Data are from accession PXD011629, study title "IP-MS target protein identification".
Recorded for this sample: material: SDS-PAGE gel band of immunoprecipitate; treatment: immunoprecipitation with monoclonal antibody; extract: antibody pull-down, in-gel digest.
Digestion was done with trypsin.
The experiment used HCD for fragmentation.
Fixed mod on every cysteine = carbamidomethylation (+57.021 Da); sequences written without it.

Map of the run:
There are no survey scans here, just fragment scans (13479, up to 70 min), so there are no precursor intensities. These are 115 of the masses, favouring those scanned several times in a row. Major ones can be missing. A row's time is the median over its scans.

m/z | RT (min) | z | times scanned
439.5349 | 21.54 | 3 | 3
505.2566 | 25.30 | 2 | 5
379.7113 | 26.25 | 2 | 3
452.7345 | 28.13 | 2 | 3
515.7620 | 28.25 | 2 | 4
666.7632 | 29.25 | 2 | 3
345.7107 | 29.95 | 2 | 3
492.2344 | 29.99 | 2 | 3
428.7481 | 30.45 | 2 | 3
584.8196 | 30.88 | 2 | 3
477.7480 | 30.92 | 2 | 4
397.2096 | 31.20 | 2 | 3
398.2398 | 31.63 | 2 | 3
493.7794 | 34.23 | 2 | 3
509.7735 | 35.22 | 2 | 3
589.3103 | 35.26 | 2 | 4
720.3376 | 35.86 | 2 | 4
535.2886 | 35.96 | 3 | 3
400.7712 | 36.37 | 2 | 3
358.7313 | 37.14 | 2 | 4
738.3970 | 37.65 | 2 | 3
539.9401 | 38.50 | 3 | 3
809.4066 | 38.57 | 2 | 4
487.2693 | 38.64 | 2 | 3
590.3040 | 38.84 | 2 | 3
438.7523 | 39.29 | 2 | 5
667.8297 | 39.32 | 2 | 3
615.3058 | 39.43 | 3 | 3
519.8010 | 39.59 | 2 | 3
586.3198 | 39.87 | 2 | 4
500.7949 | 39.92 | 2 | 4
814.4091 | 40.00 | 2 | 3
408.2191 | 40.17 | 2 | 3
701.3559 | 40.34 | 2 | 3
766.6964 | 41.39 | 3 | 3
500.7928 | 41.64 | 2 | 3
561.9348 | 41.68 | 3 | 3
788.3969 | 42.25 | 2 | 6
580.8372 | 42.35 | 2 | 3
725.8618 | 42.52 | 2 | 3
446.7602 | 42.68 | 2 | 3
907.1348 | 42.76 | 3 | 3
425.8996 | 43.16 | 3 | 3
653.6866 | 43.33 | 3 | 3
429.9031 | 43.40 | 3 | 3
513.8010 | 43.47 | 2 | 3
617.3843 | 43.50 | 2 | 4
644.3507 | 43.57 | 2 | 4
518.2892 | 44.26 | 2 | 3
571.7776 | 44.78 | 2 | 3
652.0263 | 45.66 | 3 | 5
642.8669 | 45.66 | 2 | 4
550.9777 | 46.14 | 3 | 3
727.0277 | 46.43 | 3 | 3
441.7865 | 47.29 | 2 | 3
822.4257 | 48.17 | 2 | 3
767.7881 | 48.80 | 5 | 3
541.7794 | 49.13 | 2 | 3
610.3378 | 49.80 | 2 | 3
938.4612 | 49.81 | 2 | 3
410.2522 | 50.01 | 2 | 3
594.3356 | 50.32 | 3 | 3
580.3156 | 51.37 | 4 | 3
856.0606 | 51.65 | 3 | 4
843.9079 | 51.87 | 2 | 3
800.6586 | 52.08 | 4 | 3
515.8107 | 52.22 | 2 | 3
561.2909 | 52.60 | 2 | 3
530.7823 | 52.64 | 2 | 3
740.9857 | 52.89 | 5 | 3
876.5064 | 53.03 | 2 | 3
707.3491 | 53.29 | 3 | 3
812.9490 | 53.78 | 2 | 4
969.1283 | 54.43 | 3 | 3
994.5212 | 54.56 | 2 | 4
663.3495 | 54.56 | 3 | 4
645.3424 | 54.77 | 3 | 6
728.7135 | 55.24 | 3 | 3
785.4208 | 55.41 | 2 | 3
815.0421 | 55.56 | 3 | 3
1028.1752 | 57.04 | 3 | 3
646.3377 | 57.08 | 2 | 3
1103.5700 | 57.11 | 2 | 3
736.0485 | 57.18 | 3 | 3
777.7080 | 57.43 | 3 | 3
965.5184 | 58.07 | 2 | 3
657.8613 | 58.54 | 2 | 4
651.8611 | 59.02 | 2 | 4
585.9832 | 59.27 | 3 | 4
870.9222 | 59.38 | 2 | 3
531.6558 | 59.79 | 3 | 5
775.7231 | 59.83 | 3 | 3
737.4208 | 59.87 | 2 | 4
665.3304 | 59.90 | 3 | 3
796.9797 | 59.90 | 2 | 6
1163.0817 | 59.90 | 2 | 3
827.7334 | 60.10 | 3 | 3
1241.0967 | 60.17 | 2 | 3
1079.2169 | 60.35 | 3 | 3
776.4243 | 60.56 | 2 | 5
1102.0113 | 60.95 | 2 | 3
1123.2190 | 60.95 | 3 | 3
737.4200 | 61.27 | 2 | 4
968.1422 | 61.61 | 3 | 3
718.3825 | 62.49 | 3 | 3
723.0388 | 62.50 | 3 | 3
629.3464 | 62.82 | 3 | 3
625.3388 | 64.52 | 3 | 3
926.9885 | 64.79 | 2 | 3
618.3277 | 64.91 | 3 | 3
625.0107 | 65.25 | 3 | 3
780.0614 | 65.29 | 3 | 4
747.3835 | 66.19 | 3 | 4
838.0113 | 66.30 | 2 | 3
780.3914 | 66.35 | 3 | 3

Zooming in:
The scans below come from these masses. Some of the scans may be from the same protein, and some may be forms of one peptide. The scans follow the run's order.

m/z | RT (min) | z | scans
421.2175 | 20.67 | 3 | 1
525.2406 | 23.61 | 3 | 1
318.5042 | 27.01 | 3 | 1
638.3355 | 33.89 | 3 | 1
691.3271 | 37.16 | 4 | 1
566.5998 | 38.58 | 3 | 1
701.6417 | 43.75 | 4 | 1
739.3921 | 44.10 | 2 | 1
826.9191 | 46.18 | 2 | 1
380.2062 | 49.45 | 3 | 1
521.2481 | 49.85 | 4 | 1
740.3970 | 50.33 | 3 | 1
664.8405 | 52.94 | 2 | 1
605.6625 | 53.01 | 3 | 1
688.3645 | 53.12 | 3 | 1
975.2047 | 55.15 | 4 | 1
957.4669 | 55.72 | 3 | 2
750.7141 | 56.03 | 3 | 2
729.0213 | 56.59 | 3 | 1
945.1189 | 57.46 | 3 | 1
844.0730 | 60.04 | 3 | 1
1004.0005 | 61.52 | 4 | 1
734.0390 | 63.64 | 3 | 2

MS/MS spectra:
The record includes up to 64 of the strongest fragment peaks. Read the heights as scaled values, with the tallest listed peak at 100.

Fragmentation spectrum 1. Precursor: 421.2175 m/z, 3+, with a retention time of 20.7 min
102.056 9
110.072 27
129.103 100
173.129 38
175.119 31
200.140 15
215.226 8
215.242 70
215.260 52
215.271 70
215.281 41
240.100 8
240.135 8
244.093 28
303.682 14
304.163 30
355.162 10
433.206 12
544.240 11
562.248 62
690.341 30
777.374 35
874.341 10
Rank 1: KENISKEEER [firm]
From: Iron-sulfur clusters transporter ABCB7, mitochondrial (ABCB7, O75027, Homo sapiens)
Fragment ions:
y1	175.119
y2	304.163
y3	433.206
y4	562.248
y5	690.341
y6	777.374
y4-18	544.240
b2-18	240.135
b3-17	355.162
immonium E	102.056

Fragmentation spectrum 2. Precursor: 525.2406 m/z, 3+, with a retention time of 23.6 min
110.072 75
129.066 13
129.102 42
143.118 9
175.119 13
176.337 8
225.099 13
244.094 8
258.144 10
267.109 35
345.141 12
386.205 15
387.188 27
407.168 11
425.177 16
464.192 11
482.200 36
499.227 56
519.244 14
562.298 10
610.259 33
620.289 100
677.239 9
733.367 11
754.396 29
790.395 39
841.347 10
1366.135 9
Rank 1: HEGTGQSSGITDQEK [firm]
From: CCR4-NOT transcription complex subunit 10 (CNOT10, Q9H9A5, Homo sapiens)
Fragment ions:
y4	519.244
y5	620.289
y6	733.367
y7	790.395
b2	267.109
b4	425.177
b5	482.200
b6	610.259
b9	841.347
y1-18	129.102
y2-18	258.144
y3-18	386.205
y3-17	387.188
b4-18	407.168
b5-18	464.192
int DQ	244.094
int TDQ	345.141
immonium H	110.072

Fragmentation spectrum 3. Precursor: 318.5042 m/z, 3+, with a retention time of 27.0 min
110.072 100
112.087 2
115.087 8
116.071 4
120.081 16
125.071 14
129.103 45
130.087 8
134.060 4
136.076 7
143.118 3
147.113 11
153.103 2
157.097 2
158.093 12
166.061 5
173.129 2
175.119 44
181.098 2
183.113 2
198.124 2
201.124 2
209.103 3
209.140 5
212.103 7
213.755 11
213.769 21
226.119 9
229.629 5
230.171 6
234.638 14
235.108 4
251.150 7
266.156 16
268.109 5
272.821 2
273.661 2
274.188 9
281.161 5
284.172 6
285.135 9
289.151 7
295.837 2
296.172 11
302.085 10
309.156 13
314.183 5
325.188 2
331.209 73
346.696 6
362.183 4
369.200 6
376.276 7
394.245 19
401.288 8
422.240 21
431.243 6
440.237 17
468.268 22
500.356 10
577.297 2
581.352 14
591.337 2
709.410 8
Rank 1: M[Oxidation]PQLHGVR [firm]
From: ORM1-like protein 1 (ORMDL1, Q9P0S3, Homo sapiens)
Fragment ions:
y1	175.119
y2	274.188
y3	331.209
y4	468.268
y4^2+	234.638
y5	581.352
y6	709.410
y1-17	158.093
y3-17	314.183
y6-17^2+	346.696
b2-64	181.098
b3-64	309.156
b4-64	422.240
int GV-28	129.103
int GV	157.097
int PQ-28	198.124
int PQ	226.119
int LH	251.150
immonium H	110.072
immonium R-17	112.087

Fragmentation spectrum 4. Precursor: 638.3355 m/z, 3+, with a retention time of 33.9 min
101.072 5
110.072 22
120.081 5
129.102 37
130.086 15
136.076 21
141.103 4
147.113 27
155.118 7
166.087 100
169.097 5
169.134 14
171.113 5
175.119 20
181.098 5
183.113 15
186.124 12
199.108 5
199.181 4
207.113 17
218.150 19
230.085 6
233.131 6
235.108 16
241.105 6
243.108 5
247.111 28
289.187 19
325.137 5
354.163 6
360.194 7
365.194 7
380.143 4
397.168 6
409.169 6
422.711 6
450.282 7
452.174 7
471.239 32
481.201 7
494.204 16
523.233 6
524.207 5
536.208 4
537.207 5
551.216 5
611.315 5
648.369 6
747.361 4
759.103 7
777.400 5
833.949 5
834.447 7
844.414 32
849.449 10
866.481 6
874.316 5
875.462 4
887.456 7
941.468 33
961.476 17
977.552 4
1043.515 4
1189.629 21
Rank 1: VM[Oxidation]ILNHPDKGGSPYVAAK [firm]
From: DnaJ homolog subfamily C member 15 (DNAJC15, Q9Y5T4, Homo sapiens)
Fragment ions:
y1	147.113
y2	218.150
y3	289.187
y6	648.369
y9	849.449
y10	977.552
y12	1189.629
y15^2+	777.400
y16^2+	833.949
b2	247.111
b3	360.194
y1-18	129.102
y1-17	130.086
b2-64	183.113
int LNH	365.194
immonium H	110.072
immonium Y	136.076
y16^2+ isotope	834.447

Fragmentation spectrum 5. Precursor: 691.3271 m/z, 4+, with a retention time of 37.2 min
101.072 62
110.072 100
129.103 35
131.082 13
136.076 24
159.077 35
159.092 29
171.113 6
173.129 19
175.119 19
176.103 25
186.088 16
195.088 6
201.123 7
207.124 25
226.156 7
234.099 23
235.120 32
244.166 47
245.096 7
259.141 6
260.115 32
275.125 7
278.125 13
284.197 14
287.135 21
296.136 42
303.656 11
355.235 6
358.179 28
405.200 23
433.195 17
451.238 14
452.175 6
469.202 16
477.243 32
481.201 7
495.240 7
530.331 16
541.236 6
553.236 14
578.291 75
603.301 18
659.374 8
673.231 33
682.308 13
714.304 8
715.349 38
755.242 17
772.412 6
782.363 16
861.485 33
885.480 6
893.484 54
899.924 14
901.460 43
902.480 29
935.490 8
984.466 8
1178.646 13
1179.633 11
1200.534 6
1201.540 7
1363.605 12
Rank 1: GTHHGLLANPHSIYSEM[Oxidation]WHTQSSR [good]
From: Iron-sulfur clusters transporter ABCB7, mitochondrial (ABCB7, O75027, Homo sapiens)
Fragment ions:
y1	175.119
y4	477.243
y5	578.291
y6	715.349
y6^2+	358.179
y11^2+	714.304
b2	159.077
b3	296.136
b4	433.195
b6	603.301
b9	901.460
b9^2+	451.238
y8-64	984.466
y11-64	1363.605
y11-64^2+	682.308
b3-18	278.125
a2	131.082
a4	405.200
int GL	171.113
int SI-28	173.129
int AN	186.088
int HG	195.088
int SI	201.123
int PH-28	207.124
int PH	235.120
int HH	275.125
int GLL	284.197
int GLLA	355.235
immonium Q	101.072
immonium H	110.072
immonium Y	136.076
immonium W	159.092
Likely also present: TGQPM[Oxidation]IHIYLDKETGKPK (3+), giving y2 244.166, b3 287.135, y5 530.331, y6 659.374, y10 1178.646

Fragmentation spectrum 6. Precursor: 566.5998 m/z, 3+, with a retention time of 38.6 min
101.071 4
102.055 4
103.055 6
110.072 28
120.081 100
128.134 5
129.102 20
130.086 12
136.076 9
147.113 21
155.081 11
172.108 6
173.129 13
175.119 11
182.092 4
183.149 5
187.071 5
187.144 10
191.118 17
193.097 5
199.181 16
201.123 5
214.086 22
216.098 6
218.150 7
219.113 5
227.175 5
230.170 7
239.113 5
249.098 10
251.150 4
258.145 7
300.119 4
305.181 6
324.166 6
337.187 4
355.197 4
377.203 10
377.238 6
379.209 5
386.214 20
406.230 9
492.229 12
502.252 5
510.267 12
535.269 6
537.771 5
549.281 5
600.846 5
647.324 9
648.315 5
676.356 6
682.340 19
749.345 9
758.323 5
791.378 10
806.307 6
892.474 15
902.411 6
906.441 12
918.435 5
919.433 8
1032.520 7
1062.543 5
Rank 1: FADTHSM[Oxidation]PLFETSAK [firm]
From: Ras-related protein Rab-33B (RAB33B, Q9H082, Homo sapiens)
Fragment ions:
y1	147.113
y2	218.150
y3	305.181
y4	406.230
y5	535.269
y6	682.340
y8	892.474
b2	219.113
b7	806.307
y1-18	129.102
y1-17	130.086
y2-17	201.123
y10-64	1062.543
a2	191.118
immonium E	102.055
immonium H	110.072
immonium F	120.081

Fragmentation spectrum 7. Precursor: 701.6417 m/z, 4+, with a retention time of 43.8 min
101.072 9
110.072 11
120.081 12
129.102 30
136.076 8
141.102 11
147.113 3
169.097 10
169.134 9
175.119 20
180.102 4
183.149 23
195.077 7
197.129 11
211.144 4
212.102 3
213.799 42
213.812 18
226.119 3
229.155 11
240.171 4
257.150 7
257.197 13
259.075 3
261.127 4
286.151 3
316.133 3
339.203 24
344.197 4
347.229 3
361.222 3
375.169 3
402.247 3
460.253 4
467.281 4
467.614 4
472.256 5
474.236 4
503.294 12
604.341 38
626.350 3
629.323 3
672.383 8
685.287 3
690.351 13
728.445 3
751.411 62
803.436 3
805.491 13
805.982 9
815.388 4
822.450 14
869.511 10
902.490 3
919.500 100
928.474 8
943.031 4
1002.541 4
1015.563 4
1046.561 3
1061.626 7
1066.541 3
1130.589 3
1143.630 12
Rank 1: KKPVFQPVHPIQPIQM[Oxidation]PAFTTVQR [firm]
From: CCR4-NOT transcription complex subunit 10 (CNOT10, Q9H9A5, Homo sapiens)
Fragment ions:
y1	175.119
y3	402.247
y4	503.294
y5	604.341
y6	751.411
y7	822.450
y8	919.500
y8^2+	460.253
y9	1066.541
b2	257.197
b2^2+	129.102
b6	728.445
b9	1061.626
b12^3+	467.281
b14^2+	805.491
b15^2+	869.511
b16^2+	943.031
y2-17	286.151
y9-64	1002.541
y10-64	1130.589
b2-17	240.171
int PA-28	141.102
int PA	169.097
int PV-28	169.134
int PI-28	183.149
int PV	197.129
int PI	211.144
int QP	226.119
int M[Oxidation]PA	316.133
int PIQ	339.203
int PVF	344.197
int PVFQ	472.256
int PVHPIQ	672.383
immonium Q	101.072
immonium H	110.072
immonium F	120.081
b12^3+ isotope	467.614

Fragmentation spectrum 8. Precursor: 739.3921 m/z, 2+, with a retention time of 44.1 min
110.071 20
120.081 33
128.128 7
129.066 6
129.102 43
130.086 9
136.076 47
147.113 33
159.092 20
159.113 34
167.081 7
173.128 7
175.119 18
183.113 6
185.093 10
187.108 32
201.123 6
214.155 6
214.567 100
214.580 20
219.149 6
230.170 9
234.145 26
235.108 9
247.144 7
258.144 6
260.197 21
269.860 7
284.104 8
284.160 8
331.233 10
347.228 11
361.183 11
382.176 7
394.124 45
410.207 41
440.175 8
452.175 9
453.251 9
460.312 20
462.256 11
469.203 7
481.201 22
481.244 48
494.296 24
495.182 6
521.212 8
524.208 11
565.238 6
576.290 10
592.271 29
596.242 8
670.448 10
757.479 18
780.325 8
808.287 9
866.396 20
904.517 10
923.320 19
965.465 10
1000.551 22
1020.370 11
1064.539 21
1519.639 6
Rank 1: SVAGVCM[Oxidation]SPITVIK [firm]
From: Mitochondrial glycine transporter (SLC25A38, Q96DW6, Homo sapiens)
Fragment ions:
y1	147.113
y2	260.197
y4	460.312
y6	670.448
y7	757.479
y8	904.517
y9	1064.539
b2	187.108
b3	258.144
y1-18	129.102
y1-17	130.086
y9-64	1000.551
a2	159.113

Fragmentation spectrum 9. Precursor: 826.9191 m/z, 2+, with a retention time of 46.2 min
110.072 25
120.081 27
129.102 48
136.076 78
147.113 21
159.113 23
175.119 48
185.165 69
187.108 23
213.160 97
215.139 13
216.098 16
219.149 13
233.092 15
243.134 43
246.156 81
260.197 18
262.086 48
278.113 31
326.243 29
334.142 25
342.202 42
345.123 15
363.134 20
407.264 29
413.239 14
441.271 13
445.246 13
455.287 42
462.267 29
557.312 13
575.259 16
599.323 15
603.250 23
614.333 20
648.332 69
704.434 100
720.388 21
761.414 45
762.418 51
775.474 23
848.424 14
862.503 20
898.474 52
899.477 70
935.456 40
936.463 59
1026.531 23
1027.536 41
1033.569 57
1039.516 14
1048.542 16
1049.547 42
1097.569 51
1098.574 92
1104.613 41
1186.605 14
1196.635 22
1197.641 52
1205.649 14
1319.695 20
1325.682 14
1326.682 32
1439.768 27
Rank 1: SVM[Oxidation]NTAGNSAPSLFLK [firm]
From: CCR4-NOT transcription complex subunit 10 (CNOT10, Q9H9A5, Homo sapiens)
Fragment ions:
y1	147.113
y2	260.197
y3	407.264
y6	704.434
y7	775.474
y8	862.503
y10	1033.569
y11	1104.613
y12	1205.649
y13	1319.695
b2	187.108
b3	334.142
y1-18	129.102
b6-17	603.250
a2	159.113
int M[Oxidation]NT-18	345.123
int M[Oxidation]NT	363.134
int PSLF	445.246
immonium F	120.081
Likely also present: LVLEVAQHLGESTVR (2+), giving y1 175.119, b2 213.160, b3 326.243, b4 455.287, y4 462.267, y6 648.332, y7 761.414, y8 898.474, y9 1026.531, y10 1097.569, y11 1196.635, y12 1325.682

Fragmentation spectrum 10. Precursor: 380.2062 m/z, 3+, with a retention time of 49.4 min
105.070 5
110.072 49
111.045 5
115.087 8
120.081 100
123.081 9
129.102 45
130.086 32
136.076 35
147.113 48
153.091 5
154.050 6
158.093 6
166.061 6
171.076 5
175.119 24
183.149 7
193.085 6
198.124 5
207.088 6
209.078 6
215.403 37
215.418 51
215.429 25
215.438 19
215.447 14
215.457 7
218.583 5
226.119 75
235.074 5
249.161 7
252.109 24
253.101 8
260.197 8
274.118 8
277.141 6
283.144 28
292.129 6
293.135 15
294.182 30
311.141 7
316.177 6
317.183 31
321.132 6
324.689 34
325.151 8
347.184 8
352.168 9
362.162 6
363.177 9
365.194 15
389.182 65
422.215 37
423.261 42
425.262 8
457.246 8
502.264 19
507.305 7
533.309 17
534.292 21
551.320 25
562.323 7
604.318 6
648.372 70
Rank 1: HNLGIFYFK [fair] or HNLGLFYFK [speculative]
Mass alone cannot separate the I and L versions.
From: CCR4-NOT transcription complex subunit 10 (CNOT10, Q9H9A5, Homo sapiens)
Fragment ions, assuming the first:
y1	147.113
y2	294.182
y3	457.246
y4	604.318
b2	252.109
b3	365.194
b4	422.215
y1-18	129.102
y1-17	130.086
b3-18	347.184
immonium H	110.072
immonium F	120.081
immonium Y	136.076

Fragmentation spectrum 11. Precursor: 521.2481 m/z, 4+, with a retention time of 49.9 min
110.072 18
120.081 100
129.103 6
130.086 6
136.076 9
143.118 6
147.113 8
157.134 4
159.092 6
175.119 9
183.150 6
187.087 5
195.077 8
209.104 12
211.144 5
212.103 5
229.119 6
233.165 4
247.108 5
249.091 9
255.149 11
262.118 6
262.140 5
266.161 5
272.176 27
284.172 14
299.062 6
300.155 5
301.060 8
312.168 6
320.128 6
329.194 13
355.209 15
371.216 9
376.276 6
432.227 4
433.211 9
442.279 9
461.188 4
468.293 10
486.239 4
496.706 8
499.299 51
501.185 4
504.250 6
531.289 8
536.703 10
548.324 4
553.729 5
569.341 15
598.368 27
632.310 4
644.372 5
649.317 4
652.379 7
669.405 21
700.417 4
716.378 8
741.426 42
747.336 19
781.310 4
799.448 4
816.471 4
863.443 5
Rank 1: NPNDNDHVEAIFM[Oxidation]TLAHK [firm]
From: Ras-related protein Rab-33B (RAB33B, Q9H082, Homo sapiens)
Fragment ions:
y1	147.113
y2	284.172
y3	355.209
y4	468.293
y5	569.341
y6	716.378
y7	863.443
y7^2+	432.227
b2	212.103
b10^2+	553.729
y1-18	129.103
y1-17	130.086
y2-18	266.161
y6-64	652.379
y7-64	799.448
b2-17	195.077
int VEA	300.155
immonium H	110.072
immonium F	120.081
Likely also present: M[Oxidation]TALAQDFAVGLGPR (3+), giving y1 175.119, b2 249.091, b3 320.128, y3 329.194, b4 433.211, y4 442.279, y5 499.299, b5 504.250, y6 598.368, b6 632.310, y7 669.405, b7 747.336, y8 816.471

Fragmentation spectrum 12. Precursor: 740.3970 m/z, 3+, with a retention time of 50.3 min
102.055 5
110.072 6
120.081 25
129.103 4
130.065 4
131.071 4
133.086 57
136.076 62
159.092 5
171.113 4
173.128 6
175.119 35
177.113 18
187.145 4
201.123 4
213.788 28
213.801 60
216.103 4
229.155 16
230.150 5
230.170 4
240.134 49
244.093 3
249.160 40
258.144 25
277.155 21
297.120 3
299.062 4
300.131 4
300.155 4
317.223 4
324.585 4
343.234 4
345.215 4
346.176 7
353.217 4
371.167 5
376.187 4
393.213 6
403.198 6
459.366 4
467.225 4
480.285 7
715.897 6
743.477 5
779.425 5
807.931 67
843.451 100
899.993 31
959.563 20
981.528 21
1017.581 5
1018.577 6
Rank 1: GSIYLAGQNIQDVSLESLRR [good]
From: Iron-sulfur clusters transporter ABCB7, mitochondrial (ABCB7, O75027, Homo sapiens)
Fragment ions:
y1	175.119
y8	959.563
y8^2+	480.285
y13^2+	779.425
y14^2+	807.931
y15^2+	843.451
y16^2+	899.993
y17^2+	981.528
b3	258.144
b3-18	240.134
b4-18	403.198
a3	230.150
int SI-28	173.128
int SI	201.123
int QD	244.093
int IY-28	249.160
int IY	277.155
int GQN	300.131
int AGQN	371.167
immonium E	102.055
immonium Y	136.076

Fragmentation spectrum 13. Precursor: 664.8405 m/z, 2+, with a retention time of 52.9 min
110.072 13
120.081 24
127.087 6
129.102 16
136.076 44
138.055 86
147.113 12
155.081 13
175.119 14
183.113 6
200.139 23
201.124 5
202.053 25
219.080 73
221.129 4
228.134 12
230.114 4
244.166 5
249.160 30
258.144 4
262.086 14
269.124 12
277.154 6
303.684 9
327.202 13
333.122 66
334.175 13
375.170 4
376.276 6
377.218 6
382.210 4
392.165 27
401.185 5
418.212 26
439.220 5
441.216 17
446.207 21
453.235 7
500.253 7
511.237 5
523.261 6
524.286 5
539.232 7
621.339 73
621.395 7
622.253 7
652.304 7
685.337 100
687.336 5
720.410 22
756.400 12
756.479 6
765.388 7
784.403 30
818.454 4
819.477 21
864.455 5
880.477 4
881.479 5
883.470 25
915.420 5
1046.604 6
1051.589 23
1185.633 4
Rank 1: AM[Oxidation]NIVVPFM[Oxidation]FK [firm]
From: Iron-sulfur clusters transporter ABCB7, mitochondrial (ABCB7, O75027, Homo sapiens)
Fragment ions:
y1	147.113
y3	441.216
y5	685.337
y6	784.403
y7	883.470
b2	219.080
b3	333.122
b4	446.207
y1-18	129.102
y2-17	277.154
y3-64	377.218
y4-64	524.286
y5-64	621.339
y6-64	720.410
y7-64	819.477
y9-64	1046.604
b2-64	155.081
b3-64	269.124
b4-64	382.210
a4	418.212
int NIV	327.202
int M[Oxidation]NI	375.170
int PFM[Oxidation]	392.165
int PFM[Oxidation]F	539.232
immonium F	120.081

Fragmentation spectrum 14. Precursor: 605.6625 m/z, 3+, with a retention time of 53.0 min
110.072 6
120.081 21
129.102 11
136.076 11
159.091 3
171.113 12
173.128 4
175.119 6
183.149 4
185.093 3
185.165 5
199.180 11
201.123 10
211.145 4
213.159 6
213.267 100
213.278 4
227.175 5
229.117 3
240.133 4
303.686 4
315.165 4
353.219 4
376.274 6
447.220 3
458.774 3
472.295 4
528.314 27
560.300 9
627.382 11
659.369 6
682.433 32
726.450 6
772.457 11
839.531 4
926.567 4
Rank 1: LSTVVDADEIIVLDQGK [good]
From: Iron-sulfur clusters transporter ABCB7, mitochondrial (ABCB7, O75027, Homo sapiens)
Fragment ions:
y4	447.220
y5	560.300
y6	659.369
y7	772.457
b2	201.123
y1-18	129.102
y3-17	315.165
a2	173.128

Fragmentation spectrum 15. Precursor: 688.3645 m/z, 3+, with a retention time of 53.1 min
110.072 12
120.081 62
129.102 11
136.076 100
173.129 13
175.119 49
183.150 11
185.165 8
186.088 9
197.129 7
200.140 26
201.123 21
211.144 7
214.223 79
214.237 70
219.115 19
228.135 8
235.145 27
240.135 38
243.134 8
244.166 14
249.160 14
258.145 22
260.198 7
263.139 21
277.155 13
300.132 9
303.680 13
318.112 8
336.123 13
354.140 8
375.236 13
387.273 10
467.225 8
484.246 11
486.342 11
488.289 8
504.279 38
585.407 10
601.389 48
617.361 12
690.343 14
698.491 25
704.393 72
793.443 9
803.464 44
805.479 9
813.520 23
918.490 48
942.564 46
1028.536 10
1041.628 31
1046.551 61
Against scan 12, this peptide measures about 156.10 Da lighter. Recurring here: scan 12's b3 and y1. Moved by the same mass: scan 12's y8 to 803.464 (y7 here).
Rank 1: GSIYLAGQNIQDVSLESLR [firm]
From: Iron-sulfur clusters transporter ABCB7, mitochondrial (ABCB7, O75027, Homo sapiens)
Fragment ions:
y1	175.119
y3	375.236
y4	504.279
y5	617.361
y6	704.393
y7	803.464
y8	918.490
y9	1046.551
b3	258.145
y9-18	1028.536
b3-18	240.135
int GQN	300.132
immonium Y	136.076

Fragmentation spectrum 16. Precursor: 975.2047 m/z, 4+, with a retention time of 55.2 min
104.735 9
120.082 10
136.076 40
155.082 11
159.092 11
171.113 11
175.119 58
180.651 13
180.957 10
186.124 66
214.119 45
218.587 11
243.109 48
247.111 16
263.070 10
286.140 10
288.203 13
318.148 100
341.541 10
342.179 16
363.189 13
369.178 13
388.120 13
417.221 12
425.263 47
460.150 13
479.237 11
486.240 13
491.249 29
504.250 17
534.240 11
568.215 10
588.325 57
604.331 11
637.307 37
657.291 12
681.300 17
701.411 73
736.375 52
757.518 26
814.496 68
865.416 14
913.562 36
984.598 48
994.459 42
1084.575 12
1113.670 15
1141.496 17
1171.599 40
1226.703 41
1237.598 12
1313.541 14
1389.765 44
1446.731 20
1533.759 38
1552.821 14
Rank 1: NQVHSAVEEM[Oxidation]DGLDDVENSM[Oxidation]LYYNQAVILYHLR [firm]
From: CCR4-NOT transcription complex subunit 10 (CNOT10, Q9H9A5, Homo sapiens)
Fragment ions:
y1	175.119
y2	288.203
y3	425.263
y4	588.325
y5	701.411
y6	814.496
y7	913.562
y8	984.598
y10	1226.703
y11	1389.765
y12	1552.821
b2	243.109
b3	342.179
b4	479.237
b6	637.307
b7	736.375
b8	865.416
b9	994.459
b10	1141.496
b12	1313.541
int AV	171.113
int M[Oxidation]D	263.070
int DGL	286.140
immonium Y	136.076

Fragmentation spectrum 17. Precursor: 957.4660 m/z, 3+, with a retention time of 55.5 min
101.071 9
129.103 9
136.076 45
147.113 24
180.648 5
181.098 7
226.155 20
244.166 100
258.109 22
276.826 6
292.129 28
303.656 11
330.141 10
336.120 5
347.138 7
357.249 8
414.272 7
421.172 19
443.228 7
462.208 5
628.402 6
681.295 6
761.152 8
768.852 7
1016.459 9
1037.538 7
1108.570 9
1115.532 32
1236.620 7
Rank 1: NSQLDKNSEVYQEVQAM[Oxidation]FDTLGIPK [firm]
From: Protein FAM98B (FAM98B, Q52LJ0, Homo sapiens)
Fragment ions:
y1	147.113
y2	244.166
y3	357.249
y4	414.272
y6	628.402
y9	1037.538
y10	1108.570
y11	1236.620
b3	330.141
b4	443.228
b9	1016.459
b10	1115.532
y1-18	129.103
y2-18	226.155
int QE	258.109
int YQ	292.129
int QAM[Oxidation]	347.138
int YQE	421.172
immonium Q	101.071
immonium Y	136.076

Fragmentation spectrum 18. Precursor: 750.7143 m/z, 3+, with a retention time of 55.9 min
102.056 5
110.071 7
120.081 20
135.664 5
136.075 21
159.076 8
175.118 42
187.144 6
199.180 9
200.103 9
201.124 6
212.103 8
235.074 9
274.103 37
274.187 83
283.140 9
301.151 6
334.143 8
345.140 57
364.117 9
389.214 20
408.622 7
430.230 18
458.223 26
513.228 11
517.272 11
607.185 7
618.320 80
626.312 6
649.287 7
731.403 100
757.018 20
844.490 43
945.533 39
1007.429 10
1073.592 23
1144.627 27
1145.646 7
Rank 1: TGDAISVM[Oxidation]SEVAQTLLTQDVR [firm]
From: 1-acyl-sn-glycerol-3-phosphate acyltransferase alpha (AGPAT1, Q99943, Homo sapiens)
Fragment ions:
y1	175.118
y2	274.187
y3	389.214
y4	517.272
y5	618.320
y6	731.403
y7	844.490
y8	945.533
y9	1073.592
y10	1144.627
b2	159.076
b3	274.103
b4	345.140
b5	458.223
b10	1007.429
y5-17^2+	301.151
b7-18	626.312
a5	430.230
int AQ	200.103
int IS	201.124
int M[Oxidation]S	235.074
int SVM[Oxidation]	334.143
int M[Oxidation]SE	364.117
immonium E	102.056

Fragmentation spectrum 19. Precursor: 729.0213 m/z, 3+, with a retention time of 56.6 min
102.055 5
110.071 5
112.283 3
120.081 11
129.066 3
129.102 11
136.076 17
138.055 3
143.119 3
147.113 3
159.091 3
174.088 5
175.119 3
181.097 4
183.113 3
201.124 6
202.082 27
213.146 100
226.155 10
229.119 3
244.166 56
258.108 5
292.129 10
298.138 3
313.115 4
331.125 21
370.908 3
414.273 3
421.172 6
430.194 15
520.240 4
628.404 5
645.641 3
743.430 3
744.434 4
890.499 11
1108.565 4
Against scan 17, this peptide measures about 685.33 Da lighter. Recurring here: that scan's y1, y2, y4, y6 and y10. Shifted by that mass: scan 17's b9 to 331.125 (b3 here), b10 to 430.194 (b4 here).
Rank 1: NSEVYQEVQAM[Oxidation]FDTLGIPK [firm]
From: Protein FAM98B (FAM98B, Q52LJ0, Homo sapiens)
Fragment ions:
y1	147.113
y2	244.166
y4	414.273
y6	628.404
y7	743.430
y8	890.499
y10	1108.565
b2	202.082
b3	331.125
b4	430.194
y1-18	129.102
y2-18	226.155
b3-18	313.115
a2	174.088
int EV-28	201.124
int EV	229.119
int QE	258.108
int YQ	292.129
int YQE	421.172
int EVYQ	520.240
immonium E	102.055
immonium F	120.081
immonium Y	136.076

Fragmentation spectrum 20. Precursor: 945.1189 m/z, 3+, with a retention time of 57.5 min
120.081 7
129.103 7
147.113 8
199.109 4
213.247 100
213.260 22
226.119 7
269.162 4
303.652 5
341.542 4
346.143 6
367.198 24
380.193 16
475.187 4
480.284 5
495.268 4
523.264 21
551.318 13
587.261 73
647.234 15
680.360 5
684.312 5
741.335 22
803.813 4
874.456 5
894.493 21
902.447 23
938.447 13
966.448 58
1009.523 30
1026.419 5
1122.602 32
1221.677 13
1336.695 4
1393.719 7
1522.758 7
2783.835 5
Rank 1: M[Oxidation]RGPEPGPQPTM[Oxidation]EGDVLDTLEALGYK [firm]
From: Protein FAM98B (FAM98B, Q52LJ0, Homo sapiens)
Fragment ions:
y1	147.113
y3	367.198
y4	480.284
y5	551.318
y6	680.360
y8	894.493
y9	1009.523
y10	1122.602
y11	1221.677
y12	1336.695
y13	1393.719
y14	1522.758
b5	587.261
b6	684.312
b7	741.335
b9	966.448
y1-18	129.103
b5-64	523.264
b9-64	902.447
a9	938.447
int PT	199.109
int PQ	226.119
int PTM[Oxidation]	346.143
int PGPQ	380.193
int PTM[Oxidation]E	475.187
int PTM[Oxidation]EGD	647.234

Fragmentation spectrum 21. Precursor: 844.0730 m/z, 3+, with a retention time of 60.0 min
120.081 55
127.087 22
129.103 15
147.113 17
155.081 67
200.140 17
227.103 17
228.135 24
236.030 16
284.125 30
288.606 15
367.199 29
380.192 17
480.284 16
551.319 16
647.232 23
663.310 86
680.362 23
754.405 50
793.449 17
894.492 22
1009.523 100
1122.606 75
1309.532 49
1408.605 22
Relative to scan 20, this peptide measures about 303.14 Da lighter. Recurring here: that scan's y1, y3, y4, y5, y6, y8, y9 and y10. Moved by the same mass: that scan's b5 to 284.125 (b3 here), b9 to 663.310 (b7 here).
Rank 1: GPEPGPQPTM[Oxidation]EGDVLDTLEALGYK [firm]
From: Protein FAM98B (FAM98B, Q52LJ0, Homo sapiens)
Fragment ions:
y1	147.113
y3	367.199
y4	480.284
y5	551.319
y6	680.362
y7	793.449
y8	894.492
y9	1009.523
y10	1122.606
b2	155.081
b3	284.125
b7	663.310
b13	1309.532
b14	1408.605
y1-18	129.103
a2	127.087
int PE	227.103
int PGPQ	380.192
int PTM[Oxidation]EGD	647.232

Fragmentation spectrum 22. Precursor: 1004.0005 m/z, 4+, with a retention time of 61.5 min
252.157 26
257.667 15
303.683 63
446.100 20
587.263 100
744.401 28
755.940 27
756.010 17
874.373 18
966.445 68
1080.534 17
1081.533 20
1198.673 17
Rank 1: M[Oxidation]RGPEPGPQPTM[Oxidation]EGDVLDTLEALGYKGPLLEEQALTK [tentative]
From: Protein FAM98B (FAM98B, Q52LJ0, Homo sapiens), if the peptide is right
Fragment ions:
y11	1198.673
b5	587.263
b9	966.445

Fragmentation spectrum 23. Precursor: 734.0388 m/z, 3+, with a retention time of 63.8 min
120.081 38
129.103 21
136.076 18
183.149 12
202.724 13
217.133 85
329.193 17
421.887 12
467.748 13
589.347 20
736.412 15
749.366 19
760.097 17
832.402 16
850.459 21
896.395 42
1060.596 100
Rank 1: KWYAEAM[Oxidation]PFPLNFFLPGR [good]
From: Metaxin-1 (MTX1, Q13505, Homo sapiens)
Fragment ions:
y3	329.193
y5	589.347
y6	736.412
y7	850.459
y9	1060.596
b6	749.366
b7	896.395
b7-64	832.402
immonium F	120.081
immonium Y	136.076

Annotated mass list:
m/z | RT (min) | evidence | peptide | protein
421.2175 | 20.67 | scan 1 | KENISKEEER | ABCB7
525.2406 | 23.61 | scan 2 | HEGTGQSSGITDQEK | CNOT10
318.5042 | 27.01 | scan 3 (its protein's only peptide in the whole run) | M[Oxidation]PQLHGVR | ORMDL1 (rests on one peptide)
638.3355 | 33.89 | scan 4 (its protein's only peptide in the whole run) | VM[Oxidation]ILNHPDKGGSPYVAAK | DNAJC15 (rests on one peptide)
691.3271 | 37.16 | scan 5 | GTHHGLLANPHSIYSEM[Oxidation]WHTQSSR | ABCB7
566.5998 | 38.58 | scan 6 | FADTHSM[Oxidation]PLFETSAK | RAB33B
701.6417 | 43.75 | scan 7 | KKPVFQPVHPIQPIQM[Oxidation]PAFTTVQR | CNOT10
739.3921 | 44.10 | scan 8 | SVAGVCM[Oxidation]SPITVIK | SLC25A38
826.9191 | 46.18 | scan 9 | SVM[Oxidation]NTAGNSAPSLFLK | CNOT10
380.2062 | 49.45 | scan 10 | HNLGIFYFK (I or L uncertain) | CNOT10
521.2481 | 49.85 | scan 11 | NPNDNDHVEAIFM[Oxidation]TLAHK | RAB33B
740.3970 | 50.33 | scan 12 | GSIYLAGQNIQDVSLESLRR | ABCB7
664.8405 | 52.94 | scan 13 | AM[Oxidation]NIVVPFM[Oxidation]FK | ABCB7
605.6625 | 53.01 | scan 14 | LSTVVDADEIIVLDQGK | ABCB7
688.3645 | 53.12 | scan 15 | GSIYLAGQNIQDVSLESLR | ABCB7
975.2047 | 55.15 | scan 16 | NQVHSAVEEM[Oxidation]DGLDDVENSM[Oxidation]LYYNQAVILYHLR | CNOT10
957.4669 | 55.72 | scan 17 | NSQLDKNSEVYQEVQAM[Oxidation]FDTLGIPK | FAM98B
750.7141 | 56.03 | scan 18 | TGDAISVM[Oxidation]SEVAQTLLTQDVR | AGPAT1
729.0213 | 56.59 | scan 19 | NSEVYQEVQAM[Oxidation]FDTLGIPK | FAM98B
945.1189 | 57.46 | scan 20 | M[Oxidation]RGPEPGPQPTM[Oxidation]EGDVLDTLEALGYK | FAM98B
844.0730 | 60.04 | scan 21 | GPEPGPQPTM[Oxidation]EGDVLDTLEALGYK | FAM98B
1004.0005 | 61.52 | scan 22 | M[Oxidation]RGPEPGPQPTM[Oxidation]EGDVLDTLEALGYKGPLLEEQALTK (uncertain) | FAM98B, if the peptide is right
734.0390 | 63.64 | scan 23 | KWYAEAM[Oxidation]PFPLNFFLPGR | MTX1

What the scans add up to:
- Scans 1, 5, 12, 13, 14 and 15: 6 peptides of Iron-sulfur clusters transporter ABCB7, mitochondrial (ABCB7, O75027, Homo sapiens). These scans cover residues 152-162, 527-546, 667-683, 688-711 and 724-733 of its 752 residues.
- Scans 2, 7, 9, 10 and 16: 5 peptides of CCR4-NOT transcription complex subunit 10 (CNOT10, Q9H9A5, Homo sapiens). These scans cover residues 14-28, 92-124, 241-256, 309-317 and 720-743 of its 744 residues.
- Scans 6 and 11: 2 peptides of Ras-related protein Rab-33B (RAB33B, Q9H082, Homo sapiens). These scans cover residues 166-198 of its 229 residues.
- Scans 17, 19, 20 and 21: 4 peptides of Protein FAM98B (FAM98B, Q52LJ0, Homo sapiens). These scans cover residues 1-26 and 137-161 of its 433 residues. Scan 22 may belong here too.